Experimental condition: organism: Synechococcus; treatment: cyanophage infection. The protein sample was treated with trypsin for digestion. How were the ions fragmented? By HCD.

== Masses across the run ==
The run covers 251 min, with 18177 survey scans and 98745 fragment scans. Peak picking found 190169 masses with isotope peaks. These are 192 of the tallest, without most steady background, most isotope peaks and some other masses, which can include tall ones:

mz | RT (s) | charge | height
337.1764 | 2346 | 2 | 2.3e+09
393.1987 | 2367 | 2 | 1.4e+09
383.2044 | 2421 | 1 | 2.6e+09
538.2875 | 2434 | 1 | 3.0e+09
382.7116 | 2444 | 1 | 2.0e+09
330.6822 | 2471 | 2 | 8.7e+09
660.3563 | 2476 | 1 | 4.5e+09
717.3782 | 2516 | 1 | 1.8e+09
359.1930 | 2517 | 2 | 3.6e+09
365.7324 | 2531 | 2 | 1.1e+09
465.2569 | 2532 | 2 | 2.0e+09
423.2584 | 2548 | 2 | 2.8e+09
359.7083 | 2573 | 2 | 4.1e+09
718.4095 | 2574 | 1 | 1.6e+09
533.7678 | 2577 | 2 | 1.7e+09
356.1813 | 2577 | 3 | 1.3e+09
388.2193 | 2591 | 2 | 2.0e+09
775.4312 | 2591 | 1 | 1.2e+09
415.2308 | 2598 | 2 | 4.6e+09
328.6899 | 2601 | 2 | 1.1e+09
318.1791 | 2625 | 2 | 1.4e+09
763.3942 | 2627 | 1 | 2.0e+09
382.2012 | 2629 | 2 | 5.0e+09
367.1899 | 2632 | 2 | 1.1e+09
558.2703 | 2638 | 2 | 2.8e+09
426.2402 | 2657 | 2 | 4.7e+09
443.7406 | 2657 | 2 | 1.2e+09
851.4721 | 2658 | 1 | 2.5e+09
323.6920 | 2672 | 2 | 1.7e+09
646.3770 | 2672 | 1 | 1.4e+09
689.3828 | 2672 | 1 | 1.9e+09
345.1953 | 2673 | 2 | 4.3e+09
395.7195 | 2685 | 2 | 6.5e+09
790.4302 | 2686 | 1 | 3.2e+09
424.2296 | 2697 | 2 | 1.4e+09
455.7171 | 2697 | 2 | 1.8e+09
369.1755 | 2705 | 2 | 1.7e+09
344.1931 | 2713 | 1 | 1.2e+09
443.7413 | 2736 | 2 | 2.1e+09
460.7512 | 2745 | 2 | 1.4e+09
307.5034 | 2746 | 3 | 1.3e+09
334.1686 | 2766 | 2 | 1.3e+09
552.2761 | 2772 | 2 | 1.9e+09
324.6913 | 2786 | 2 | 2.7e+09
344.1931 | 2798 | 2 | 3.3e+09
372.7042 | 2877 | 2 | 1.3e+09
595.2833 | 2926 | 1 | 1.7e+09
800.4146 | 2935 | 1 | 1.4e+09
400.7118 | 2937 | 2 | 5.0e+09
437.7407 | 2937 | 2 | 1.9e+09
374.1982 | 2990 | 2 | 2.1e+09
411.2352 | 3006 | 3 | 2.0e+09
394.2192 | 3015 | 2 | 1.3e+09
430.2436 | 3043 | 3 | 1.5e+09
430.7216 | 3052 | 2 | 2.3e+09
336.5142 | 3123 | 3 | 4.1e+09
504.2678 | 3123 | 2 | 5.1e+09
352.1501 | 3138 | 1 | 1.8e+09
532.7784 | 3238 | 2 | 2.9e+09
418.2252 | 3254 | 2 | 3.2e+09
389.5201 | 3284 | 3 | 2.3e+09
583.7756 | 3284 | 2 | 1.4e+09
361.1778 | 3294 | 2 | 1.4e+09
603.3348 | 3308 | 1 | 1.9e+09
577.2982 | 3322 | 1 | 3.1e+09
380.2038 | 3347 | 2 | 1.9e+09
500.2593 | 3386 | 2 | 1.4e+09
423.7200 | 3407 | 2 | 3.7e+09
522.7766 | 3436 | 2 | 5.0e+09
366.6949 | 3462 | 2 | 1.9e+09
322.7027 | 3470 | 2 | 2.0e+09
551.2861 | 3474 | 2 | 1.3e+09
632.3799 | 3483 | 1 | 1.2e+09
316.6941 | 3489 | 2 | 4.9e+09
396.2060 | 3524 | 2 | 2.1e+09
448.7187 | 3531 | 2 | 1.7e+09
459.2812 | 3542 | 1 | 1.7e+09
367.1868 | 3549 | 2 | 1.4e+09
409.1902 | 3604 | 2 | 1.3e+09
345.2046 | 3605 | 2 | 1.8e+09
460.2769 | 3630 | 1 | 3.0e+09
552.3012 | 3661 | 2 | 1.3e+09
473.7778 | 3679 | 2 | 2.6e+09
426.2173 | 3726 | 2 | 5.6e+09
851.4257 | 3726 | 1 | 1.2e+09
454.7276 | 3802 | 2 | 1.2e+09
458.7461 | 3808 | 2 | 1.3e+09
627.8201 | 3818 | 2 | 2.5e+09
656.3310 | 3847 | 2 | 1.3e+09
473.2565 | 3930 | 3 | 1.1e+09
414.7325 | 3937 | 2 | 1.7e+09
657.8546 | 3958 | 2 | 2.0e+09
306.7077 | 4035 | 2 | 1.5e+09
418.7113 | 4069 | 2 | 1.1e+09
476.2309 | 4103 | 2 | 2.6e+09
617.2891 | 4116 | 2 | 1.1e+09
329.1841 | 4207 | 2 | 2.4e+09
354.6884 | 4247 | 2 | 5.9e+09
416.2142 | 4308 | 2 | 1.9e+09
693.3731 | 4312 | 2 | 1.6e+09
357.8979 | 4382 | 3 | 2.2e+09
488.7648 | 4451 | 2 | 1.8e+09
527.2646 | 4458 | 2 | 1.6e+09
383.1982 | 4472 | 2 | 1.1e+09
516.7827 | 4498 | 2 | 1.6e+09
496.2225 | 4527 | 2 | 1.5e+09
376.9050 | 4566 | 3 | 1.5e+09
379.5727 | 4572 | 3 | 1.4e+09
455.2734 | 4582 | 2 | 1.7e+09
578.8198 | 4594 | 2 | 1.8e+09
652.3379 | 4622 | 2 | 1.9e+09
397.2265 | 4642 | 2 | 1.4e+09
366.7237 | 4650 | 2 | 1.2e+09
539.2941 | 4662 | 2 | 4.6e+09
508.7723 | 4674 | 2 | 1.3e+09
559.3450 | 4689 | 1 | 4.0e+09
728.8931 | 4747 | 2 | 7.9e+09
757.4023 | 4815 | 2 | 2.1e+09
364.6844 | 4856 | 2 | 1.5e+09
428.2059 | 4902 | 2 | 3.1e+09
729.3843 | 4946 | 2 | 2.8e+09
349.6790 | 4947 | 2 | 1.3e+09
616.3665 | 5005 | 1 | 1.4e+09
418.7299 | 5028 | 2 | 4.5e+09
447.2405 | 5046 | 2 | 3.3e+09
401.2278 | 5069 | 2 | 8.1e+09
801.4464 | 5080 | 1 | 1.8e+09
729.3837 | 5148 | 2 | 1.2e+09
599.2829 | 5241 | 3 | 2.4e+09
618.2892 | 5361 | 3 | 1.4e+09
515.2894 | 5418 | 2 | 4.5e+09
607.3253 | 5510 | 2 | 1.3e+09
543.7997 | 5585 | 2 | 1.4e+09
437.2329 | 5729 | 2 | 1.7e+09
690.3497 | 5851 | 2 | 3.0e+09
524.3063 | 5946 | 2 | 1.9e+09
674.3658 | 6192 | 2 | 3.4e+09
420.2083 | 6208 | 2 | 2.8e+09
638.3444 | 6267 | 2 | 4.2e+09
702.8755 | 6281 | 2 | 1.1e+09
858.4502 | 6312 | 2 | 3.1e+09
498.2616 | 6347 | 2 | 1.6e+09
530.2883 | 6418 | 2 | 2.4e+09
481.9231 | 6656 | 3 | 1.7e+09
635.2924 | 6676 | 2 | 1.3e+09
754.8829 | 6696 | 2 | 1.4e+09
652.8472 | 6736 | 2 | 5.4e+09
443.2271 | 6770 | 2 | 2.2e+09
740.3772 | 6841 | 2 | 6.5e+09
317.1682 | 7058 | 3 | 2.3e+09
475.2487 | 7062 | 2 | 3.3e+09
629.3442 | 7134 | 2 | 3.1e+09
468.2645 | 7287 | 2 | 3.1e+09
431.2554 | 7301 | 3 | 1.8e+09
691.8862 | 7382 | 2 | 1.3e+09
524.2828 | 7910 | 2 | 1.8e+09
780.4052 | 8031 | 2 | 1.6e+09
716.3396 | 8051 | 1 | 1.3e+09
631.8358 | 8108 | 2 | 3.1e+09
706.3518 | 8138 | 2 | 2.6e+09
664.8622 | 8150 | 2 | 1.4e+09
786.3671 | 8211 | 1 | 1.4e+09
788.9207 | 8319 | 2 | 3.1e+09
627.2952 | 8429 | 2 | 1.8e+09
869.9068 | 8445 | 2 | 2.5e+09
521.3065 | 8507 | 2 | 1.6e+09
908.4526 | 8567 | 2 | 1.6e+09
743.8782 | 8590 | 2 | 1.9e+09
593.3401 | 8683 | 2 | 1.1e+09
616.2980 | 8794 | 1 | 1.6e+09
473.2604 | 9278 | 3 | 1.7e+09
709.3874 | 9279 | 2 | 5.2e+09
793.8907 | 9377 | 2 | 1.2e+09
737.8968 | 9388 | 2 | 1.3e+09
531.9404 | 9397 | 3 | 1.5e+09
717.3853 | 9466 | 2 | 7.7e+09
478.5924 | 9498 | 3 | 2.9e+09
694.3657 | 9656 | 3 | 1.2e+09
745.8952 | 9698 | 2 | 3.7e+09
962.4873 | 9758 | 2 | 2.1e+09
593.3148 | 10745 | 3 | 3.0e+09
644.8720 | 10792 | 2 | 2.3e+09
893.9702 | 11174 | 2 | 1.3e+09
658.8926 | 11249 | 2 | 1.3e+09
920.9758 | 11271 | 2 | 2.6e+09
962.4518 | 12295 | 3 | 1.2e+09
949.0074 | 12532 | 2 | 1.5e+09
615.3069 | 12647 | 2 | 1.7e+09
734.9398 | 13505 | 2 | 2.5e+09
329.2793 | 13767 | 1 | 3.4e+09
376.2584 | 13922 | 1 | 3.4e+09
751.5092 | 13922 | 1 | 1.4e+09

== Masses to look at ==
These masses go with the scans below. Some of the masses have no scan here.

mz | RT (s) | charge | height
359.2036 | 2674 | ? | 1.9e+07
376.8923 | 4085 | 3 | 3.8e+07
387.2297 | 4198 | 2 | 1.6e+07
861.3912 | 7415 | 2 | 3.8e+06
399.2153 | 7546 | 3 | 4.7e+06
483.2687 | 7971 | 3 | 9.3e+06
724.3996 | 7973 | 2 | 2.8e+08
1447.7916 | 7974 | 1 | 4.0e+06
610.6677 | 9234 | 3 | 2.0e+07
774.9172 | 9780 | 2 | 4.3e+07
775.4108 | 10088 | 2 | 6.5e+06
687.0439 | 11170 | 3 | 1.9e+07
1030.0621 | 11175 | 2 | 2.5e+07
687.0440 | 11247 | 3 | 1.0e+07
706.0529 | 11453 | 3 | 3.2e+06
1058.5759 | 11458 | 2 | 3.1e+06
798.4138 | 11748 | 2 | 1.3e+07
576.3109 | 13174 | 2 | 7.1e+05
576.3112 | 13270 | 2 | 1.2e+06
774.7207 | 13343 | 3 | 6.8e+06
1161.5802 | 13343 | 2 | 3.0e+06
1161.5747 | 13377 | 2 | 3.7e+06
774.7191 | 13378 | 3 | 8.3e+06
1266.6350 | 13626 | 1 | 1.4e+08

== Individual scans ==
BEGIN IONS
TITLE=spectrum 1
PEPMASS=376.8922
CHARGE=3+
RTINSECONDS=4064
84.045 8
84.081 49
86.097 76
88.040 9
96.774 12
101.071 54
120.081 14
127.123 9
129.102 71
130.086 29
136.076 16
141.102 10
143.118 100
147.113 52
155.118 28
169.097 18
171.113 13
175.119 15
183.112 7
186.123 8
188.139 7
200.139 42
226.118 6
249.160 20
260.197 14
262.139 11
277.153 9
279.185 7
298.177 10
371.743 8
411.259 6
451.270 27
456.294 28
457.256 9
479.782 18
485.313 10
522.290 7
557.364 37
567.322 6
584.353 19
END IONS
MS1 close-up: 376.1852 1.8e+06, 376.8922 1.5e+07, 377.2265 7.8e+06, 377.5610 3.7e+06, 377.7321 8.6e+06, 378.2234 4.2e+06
Candidates: no confident match

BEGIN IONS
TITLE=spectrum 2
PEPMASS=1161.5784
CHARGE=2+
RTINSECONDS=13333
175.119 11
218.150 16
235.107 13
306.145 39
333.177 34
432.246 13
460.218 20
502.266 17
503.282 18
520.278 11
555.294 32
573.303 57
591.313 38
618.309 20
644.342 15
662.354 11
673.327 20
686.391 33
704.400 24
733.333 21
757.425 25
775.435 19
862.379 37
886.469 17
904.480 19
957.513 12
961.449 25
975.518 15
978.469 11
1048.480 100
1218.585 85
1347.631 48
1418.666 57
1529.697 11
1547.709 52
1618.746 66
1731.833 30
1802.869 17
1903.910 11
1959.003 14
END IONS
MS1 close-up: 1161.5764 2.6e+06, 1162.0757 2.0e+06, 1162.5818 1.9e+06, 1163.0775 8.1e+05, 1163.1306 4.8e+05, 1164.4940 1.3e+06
Candidates:
* SFALTALAEAEGISVEDDAVDAK 0.90
Peaks accounted for: 218.150: y2; 235.107: b2; 306.145: b3; 333.177: y3; 432.246: y4; 502.266: b5-H2O; 503.282: y5; 520.278: b5; 573.303: b6-H2O; 591.313: b6; 618.309: y6; 686.391: b7-H2O; 704.400: b7; 733.333: y7; 757.425: b8-H2O; 775.435: b8; 862.379: y8; 886.469: b9-H2O; 904.480: b9; 957.513: b10-H2O; 961.449: y9; 975.518: b10; 1048.480: y10; 1218.585: y12; 1347.631: y13; 1418.666: y14; 1529.697: y15-H2O; 1547.709: y15; 1618.746: y16; 1731.833: y17; 1802.869: y18; 1903.910: y19

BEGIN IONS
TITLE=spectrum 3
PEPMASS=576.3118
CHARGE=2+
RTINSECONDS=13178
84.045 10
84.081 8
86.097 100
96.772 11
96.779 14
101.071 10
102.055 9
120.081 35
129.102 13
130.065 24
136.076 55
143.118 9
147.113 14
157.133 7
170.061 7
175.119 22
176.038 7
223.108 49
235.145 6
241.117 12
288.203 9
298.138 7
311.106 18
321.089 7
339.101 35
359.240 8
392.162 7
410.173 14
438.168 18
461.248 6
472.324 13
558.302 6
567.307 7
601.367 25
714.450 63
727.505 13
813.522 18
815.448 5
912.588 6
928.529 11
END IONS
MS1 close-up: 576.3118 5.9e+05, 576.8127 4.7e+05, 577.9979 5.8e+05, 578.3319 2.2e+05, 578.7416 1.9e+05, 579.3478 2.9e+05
Candidates:
* [Formyl]-M[Oxidation]YVIELALR 0.90
Peaks accounted for: 84.045: imm(E-H2O); 86.097: imm(L/I); 102.055: imm(E); 136.076: imm(Y); 175.119: y1; 176.038: b1; 288.203: y2; 311.106: a2; 321.089: b2-H2O; 339.101: b2; 359.240: y3; 410.173: a3; 438.168: b3; 472.324: y4; 567.307: p-H2O++; 601.367: y5; 714.450: y6; 813.522: y7

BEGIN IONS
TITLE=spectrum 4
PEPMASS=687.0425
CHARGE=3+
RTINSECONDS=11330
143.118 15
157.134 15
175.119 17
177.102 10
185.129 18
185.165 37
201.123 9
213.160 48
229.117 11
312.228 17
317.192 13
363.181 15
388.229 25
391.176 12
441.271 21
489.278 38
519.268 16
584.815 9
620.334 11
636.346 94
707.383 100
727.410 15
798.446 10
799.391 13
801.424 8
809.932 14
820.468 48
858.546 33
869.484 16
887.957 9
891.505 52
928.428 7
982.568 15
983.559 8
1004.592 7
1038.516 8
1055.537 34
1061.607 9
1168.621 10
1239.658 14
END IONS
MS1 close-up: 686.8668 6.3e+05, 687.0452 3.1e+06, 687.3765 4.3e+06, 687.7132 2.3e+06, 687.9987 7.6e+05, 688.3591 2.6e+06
Candidates:
* VIVEPTSGNTGIALAFTAAAR 0.99
Peaks accounted for: 157.134: internal IA-CO; 175.119: y1; 185.129: internal IA; 185.165: a2; 201.123: internal VE-CO; 213.160: b2; 229.117: internal VE; 312.228: b3; 317.192: y3; 388.229: y4; 441.271: b4; 489.278: y5; 636.346: y6; 707.383: y7; 801.424: y17-NH3++; 809.932: y17++; 820.468: y8; 891.505: y9; 1004.592: y10; 1038.516: b11-NH3; 1055.537: b11; 1061.607: y11; 1168.621: b12; 1239.658: b13

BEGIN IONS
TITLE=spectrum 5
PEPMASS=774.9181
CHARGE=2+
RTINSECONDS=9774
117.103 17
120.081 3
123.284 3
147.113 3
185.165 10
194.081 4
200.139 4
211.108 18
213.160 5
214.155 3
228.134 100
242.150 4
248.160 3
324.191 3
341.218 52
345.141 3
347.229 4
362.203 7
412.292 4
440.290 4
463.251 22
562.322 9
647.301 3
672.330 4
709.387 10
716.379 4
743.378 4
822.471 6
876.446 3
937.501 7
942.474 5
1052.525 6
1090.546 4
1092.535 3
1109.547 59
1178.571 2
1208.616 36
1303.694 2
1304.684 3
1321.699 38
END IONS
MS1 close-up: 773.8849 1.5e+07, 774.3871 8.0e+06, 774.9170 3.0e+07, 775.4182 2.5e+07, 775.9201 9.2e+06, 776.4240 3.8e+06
Candidates:
* VQLVGDDLFVTNTK 0.99
Peaks accounted for: 120.081: imm(F); 147.113: y1; 185.165: internal LV-CO; 200.139: a2; 211.108: b2-NH3; 213.160: internal LV; 214.155: internal QL-CO; 228.134: b2; 242.150: internal QL; 248.160: y2; 324.191: b3-NH3; 341.218: b3; 362.203: y3; 412.292: a4; 440.290: b4; 463.251: y4; 562.322: y5; 709.387: y6; 716.379: y13-H2O++; 822.471: y7; 937.501: y8; 1052.525: y9; 1109.547: y10; 1208.616: y11; 1303.694: y12-H2O; 1304.684: y12-NH3; 1321.699: y12

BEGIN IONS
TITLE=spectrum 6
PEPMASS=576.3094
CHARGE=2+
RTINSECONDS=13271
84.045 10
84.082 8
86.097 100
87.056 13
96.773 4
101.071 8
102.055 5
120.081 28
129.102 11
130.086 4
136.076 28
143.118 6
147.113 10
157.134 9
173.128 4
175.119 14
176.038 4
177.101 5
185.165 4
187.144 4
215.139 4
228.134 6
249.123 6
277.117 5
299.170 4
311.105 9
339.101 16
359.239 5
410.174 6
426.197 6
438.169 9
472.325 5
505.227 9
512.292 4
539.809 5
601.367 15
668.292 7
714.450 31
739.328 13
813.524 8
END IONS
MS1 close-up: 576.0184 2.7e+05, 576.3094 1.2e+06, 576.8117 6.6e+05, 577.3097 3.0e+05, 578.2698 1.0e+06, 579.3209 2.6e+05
Same precursor as scan 3, but 2 min later. Recurring here: scan 3's b2, b3, y1, y3, y4, y5, y6 and y7.
Candidates:
* [Formyl]-M[Oxidation]YVIELALR 0.90
Peaks accounted for: 84.045: imm(E-H2O); 86.097: imm(L/I); 102.055: imm(E); 136.076: imm(Y); 175.119: y1; 176.038: b1; 311.105: a2; 339.101: b2; 359.239: y3; 410.174: a3; 438.169: b3; 472.325: y4; 601.367: y5; 714.450: y6; 813.524: y7

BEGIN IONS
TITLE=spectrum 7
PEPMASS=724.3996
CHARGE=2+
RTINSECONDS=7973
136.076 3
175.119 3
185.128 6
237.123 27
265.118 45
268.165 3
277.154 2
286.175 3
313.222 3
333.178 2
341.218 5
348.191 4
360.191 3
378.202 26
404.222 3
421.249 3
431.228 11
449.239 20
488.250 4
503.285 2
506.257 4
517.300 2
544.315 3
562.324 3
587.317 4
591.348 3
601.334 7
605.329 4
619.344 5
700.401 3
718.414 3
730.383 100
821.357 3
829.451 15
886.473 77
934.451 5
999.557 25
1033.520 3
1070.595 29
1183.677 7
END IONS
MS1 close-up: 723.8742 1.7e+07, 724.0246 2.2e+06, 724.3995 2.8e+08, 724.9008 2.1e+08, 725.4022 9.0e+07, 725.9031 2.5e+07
Candidates:
* TYIALGVPTQSAAR 0.99
Peaks accounted for: 136.076: imm(Y); 175.119: y1; 185.128: internal IA; 237.123: a2; 265.118: b2; 277.154: internal YI; 341.218: internal ALGV; 348.191: internal YIA; 360.191: b3-H2O; 378.202: b3; 404.222: y4; 431.228: b4-H2O; 449.239: b4; 544.315: b5-H2O; 562.324: b5; 591.348: a6; 601.334: b6-H2O; 619.344: b6; 700.401: b7-H2O; 718.414: b7; 730.383: y7; 829.451: y8; 886.473: y9; 999.557: y10; 1070.595: y11; 1183.677: y12

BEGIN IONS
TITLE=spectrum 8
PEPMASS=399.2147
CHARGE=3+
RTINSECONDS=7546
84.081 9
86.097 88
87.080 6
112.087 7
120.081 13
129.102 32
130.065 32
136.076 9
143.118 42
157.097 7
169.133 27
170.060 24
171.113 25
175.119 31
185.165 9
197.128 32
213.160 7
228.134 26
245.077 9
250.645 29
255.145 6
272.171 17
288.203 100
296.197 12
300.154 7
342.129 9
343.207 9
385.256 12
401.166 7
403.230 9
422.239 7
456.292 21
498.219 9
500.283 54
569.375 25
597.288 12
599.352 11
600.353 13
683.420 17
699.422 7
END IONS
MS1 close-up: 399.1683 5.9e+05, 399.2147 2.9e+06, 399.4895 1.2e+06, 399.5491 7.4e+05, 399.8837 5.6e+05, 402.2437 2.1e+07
Candidates:
* GVDEPVVPDIR 0.99
Peaks accounted for: 86.097: imm(L/I); 112.087: imm(R-NH3); 129.102: a2; 157.097: b2; 169.133: internal PV-CO; 175.119: y1; 197.128: internal PV; 245.077: internal DE; 250.645: y4++; 288.203: y2; 296.197: internal PVV; 342.129: internal DEP; 401.166: b4; 403.230: y3; 498.219: b5; 500.283: y4; 597.288: b6; 599.352: y5

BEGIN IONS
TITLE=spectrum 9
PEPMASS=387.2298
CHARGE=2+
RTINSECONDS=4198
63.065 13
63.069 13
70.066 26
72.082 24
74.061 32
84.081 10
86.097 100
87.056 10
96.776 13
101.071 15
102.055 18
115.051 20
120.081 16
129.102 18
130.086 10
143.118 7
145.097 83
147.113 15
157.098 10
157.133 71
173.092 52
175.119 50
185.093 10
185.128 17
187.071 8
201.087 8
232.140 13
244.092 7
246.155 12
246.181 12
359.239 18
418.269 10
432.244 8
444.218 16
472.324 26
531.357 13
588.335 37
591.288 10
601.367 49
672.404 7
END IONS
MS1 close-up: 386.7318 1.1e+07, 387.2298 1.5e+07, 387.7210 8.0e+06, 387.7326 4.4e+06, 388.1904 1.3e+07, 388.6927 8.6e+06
Candidates:
* TAELLAR 0.99
Peaks accounted for: 74.061: a1; 86.097: imm(L/I); 102.055: imm(E); 145.097: a2; 157.133: internal LA-CO; 173.092: b2; 175.119: y1; 185.128: internal LA; 201.087: internal AE; 246.155: y2; 359.239: y3; 472.324: y4; 601.367: y5; 672.404: y6

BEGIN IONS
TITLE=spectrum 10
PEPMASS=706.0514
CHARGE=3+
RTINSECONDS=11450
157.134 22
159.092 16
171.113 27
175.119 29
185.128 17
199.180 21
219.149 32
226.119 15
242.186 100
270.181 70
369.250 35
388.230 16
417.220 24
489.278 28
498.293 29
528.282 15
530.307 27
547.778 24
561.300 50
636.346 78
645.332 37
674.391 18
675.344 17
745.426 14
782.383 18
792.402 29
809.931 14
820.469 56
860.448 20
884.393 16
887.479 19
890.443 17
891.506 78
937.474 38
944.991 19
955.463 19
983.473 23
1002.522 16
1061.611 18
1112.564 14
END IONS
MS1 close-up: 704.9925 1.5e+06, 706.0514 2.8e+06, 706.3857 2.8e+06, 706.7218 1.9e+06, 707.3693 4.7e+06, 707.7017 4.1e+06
Compared with scan 4, the neutral mass is about 57.03 Da heavier. Shared peaks include scan 4's y1, y4, y5, y6, y8, y9, y11 and y17++. Moved by the same mass: that scan's b2 to 270.181, b3 to 369.250, b4 to 498.293, b11 to 1112.564.
Candidates:
* [Carbamidomethyl]-VIVEPTSGNTGIALAFTAAAR 0.70
Peaks accounted for: 157.134: internal IA-CO; 171.113: internal GI; 175.119: y1; 185.128: internal IA; 242.186: a2; 270.181: b2; 369.250: b3; 388.230: y4; 489.278: y5; 498.293: b4; 636.346: y6; 809.931: y17++; 820.469: y8; 891.506: y9; 1061.611: y11; 1112.564: b11

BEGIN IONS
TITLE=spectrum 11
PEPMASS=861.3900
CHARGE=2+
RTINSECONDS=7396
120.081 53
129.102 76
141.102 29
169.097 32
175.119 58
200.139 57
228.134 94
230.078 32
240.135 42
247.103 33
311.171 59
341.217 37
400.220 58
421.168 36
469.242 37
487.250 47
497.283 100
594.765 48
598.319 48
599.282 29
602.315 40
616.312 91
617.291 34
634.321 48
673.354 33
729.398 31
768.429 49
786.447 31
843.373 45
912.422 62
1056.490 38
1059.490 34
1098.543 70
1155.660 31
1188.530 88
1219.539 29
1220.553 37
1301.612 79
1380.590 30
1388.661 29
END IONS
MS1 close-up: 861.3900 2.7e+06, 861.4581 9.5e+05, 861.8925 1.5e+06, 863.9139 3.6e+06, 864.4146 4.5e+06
Candidates:
* [Carbamidomethyl]-SNRPEDGVFEISSNN 0.15
* SNRPED[Carbamidomethyl]GVFEISSNN 0.05
* SNRPE[Carbamidomethyl]DGVFEISSNN 0.05
Peaks accounted for, taking the likeliest candidate: 120.081: imm(F); 230.078: y2-NH3; 247.103: y2; 421.168: y4; 594.765: b10++; 912.422: b8; 1059.490: b9; 1188.530: b10; 1301.612: b11; 1388.661: b12

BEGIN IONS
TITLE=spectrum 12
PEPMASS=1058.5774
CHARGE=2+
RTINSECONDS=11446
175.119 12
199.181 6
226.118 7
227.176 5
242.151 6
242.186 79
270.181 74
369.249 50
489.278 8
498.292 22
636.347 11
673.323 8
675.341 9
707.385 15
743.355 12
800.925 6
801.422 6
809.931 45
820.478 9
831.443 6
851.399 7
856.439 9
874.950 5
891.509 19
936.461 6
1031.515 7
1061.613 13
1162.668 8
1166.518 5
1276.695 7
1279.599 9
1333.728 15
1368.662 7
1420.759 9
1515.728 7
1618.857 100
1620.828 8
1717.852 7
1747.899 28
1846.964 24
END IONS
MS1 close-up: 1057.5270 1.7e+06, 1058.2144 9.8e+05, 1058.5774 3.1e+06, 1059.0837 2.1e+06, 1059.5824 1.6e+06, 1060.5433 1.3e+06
Against scan 4, the neutral mass is about 57.03 Da heavier. Shared peaks include that scan's y1, y5, y6, y7, y9, y11 and y17++.
Candidates:
* [Carbamidomethyl]-VIVEPTSGNTGIALAFTAAAR 0.70
Peaks accounted for: 175.119: y1; 242.151: internal GIA; 242.186: a2; 270.181: b2; 369.249: b3; 489.278: y5; 498.292: b4; 636.347: y6; 707.385: y7; 800.925: y17-H2O++; 801.422: y17-NH3++; 809.931: y17++; 891.509: y9; 1061.613: y11; 1162.668: y12; 1276.695: y13; 1333.728: y14; 1420.759: y15; 1618.857: y17; 1747.899: y18; 1846.964: y19

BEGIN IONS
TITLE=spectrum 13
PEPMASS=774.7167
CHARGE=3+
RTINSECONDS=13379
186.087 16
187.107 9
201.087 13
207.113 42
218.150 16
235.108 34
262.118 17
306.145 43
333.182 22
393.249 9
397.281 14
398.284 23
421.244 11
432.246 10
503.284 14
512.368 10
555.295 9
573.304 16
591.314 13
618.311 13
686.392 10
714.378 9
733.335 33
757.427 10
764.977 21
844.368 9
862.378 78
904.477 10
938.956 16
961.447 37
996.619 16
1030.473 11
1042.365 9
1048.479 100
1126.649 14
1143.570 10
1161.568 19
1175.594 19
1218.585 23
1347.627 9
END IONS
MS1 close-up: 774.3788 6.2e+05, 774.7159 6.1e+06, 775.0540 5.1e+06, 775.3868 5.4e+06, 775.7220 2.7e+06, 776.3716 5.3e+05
Same neutral mass as scan 2, in a different charge state. Recurring here: scan 2's y5, y6, y7, y8, y9, y10, y12 and y13.
Candidates:
* SFALTALAEAEGISVEDDAVDAK 0.99
Peaks accounted for: 187.107: internal SV; 201.087: internal AE; 207.113: a2; 218.150: y2; 235.108: b2; 306.145: b3; 432.246: y4; 503.284: y5; 573.304: b6-H2O; 591.314: b6; 618.311: y6; 686.392: b7-H2O; 733.335: y7; 757.427: b8-H2O; 844.368: y8-H2O; 862.378: y8; 904.477: b9; 961.447: y9; 1030.473: y10-H2O; 1048.479: y10; 1143.570: b12-H2O; 1161.568: b12; 1218.585: y12; 1347.627: y13

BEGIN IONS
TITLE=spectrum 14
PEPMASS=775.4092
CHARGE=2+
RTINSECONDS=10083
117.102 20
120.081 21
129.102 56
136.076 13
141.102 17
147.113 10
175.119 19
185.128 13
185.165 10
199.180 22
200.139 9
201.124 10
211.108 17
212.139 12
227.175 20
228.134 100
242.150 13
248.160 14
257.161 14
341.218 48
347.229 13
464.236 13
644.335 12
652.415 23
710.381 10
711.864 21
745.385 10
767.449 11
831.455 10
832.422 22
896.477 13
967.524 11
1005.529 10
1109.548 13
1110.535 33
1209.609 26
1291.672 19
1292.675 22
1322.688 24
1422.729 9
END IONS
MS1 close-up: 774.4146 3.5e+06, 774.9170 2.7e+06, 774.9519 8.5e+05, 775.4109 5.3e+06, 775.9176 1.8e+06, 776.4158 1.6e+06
Relative to scan 5, the neutral mass is about 0.98 Da heavier. Recurring here: that scan's b2, b3, y1 and y2. Shifted by that mass: that scan's y4 to 464.236, y6 to 710.381, y10 to 1110.535, y11 to 1209.609, y12 to 1322.688.
Candidates:
* VQLVGDDLFVTN[Deamidated]TK 0.98
Peaks accounted for: 120.081: imm(F); 129.102: y1-H2O; 147.113: y1; 200.139: a2; 201.124: internal VT; 211.108: b2-NH3; 228.134: b2; 242.150: internal QL; 248.160: y2; 341.218: b3; 464.236: y4; 710.381: y6; 1110.535: y10; 1209.609: y11; 1322.688: y12

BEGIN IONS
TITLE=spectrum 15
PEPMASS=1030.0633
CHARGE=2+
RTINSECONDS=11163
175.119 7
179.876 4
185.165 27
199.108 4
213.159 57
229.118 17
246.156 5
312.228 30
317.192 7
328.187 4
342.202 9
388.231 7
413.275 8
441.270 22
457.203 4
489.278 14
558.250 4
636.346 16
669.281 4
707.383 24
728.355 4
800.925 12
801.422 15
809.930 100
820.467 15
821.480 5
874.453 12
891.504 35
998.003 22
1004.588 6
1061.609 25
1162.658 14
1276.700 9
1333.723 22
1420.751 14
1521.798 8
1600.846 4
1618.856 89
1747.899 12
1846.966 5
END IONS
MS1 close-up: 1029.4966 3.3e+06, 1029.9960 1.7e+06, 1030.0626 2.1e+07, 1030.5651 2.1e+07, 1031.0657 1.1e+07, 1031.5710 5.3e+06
The same neutral mass as scan 4, in a different charge state, but 3 min earlier. Shared peaks include scan 4's y5, y6, y7, y8, y9, y10, y11 and y17++.
Candidates:
* VIVEPTSGNTGIALAFTAAAR 0.99
Peaks accounted for: 175.119: y1; 185.165: a2; 199.108: internal PT; 213.159: b2; 229.118: internal VE; 246.156: y2; 312.228: b3; 317.192: y3; 342.202: internal IVE; 388.231: y4; 413.275: a4; 441.270: b4; 457.203: internal PTSGN; 489.278: y5; 558.250: internal PTSGNT; 636.346: y6; 707.383: y7; 800.925: y17-H2O++; 801.422: y17-NH3++; 809.930: y17++; 820.467: y8; 874.453: y18++; 891.504: y9; 1004.588: y10; 1061.609: y11; 1162.658: y12; 1276.700: y13; 1333.723: y14; 1420.751: y15; 1521.798: y16; 1600.846: y17-H2O; 1618.856: y17; 1747.899: y18; 1846.966: y19

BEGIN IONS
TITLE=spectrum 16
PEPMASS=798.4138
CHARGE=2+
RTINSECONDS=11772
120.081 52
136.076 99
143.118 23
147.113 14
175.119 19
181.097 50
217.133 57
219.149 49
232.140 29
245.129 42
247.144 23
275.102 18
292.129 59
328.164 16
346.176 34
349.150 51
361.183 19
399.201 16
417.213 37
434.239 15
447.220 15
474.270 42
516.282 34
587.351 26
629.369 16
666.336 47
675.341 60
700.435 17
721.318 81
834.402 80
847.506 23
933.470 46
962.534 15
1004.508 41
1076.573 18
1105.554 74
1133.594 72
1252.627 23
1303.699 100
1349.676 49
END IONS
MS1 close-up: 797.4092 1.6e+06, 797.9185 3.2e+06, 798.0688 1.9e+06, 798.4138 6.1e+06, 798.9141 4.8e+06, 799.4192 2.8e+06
Candidates:
* VFPFTAVIGQEEMK 0.99
Peaks accounted for: 120.081: imm(F); 147.113: y1; 219.149: a2; 247.144: b2; 328.164: internal PFT-H2O; 346.176: internal PFT; 417.213: internal PFTA; 516.282: internal PFTAV; 629.369: internal PFTAVI; 666.336: y12-H2O++; 675.341: y12++; 721.318: y6; 834.402: y7; 933.470: y8; 1004.508: y9; 1105.554: y10; 1252.627: y11; 1349.676: y12
Probable co-eluting peptide: YQGLGNDFLILEGR, 2+, precursor 797.91. Ions: 175.119: y1; 232.140: y2; 292.129: b2; 349.150: b3; 361.183: y3; 474.270: y4; 587.351: y5; 700.435: y6; 847.506: y7; 962.534: y8; 1076.573: y9; 1133.594: y10; 1303.699: y12

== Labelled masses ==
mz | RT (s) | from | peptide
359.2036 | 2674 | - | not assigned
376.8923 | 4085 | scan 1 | not assigned
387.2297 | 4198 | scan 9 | TAELLAR
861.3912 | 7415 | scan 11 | [Carbamidomethyl]-SNRPEDGVFEISSNN (only a guess)
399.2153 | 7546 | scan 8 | GVDEPVVPDIR
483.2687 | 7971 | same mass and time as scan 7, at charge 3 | TYIALGVPTQSAAR
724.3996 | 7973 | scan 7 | TYIALGVPTQSAAR
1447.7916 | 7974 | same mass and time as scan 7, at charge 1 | TYIALGVPTQSAAR
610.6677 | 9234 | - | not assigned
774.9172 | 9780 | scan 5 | VQLVGDDLFVTNTK
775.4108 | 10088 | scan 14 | VQLVGDDLFVTN[Deamidated]TK
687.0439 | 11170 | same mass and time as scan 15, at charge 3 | VIVEPTSGNTGIALAFTAAAR
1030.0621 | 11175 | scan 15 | VIVEPTSGNTGIALAFTAAAR
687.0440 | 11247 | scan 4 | VIVEPTSGNTGIALAFTAAAR
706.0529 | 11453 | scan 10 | [Carbamidomethyl]-VIVEPTSGNTGIALAFTAAAR (uncertain)
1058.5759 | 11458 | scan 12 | [Carbamidomethyl]-VIVEPTSGNTGIALAFTAAAR (uncertain)
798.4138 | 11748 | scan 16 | VFPFTAVIGQEEMK
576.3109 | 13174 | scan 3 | [Formyl]-M[Oxidation]YVIELALR
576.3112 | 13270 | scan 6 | [Formyl]-M[Oxidation]YVIELALR
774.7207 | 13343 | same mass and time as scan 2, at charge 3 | SFALTALAEAEGISVEDDAVDAK
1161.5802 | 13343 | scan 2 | SFALTALAEAEGISVEDDAVDAK
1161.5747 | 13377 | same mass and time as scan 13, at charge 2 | SFALTALAEAEGISVEDDAVDAK
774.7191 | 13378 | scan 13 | SFALTALAEAEGISVEDDAVDAK
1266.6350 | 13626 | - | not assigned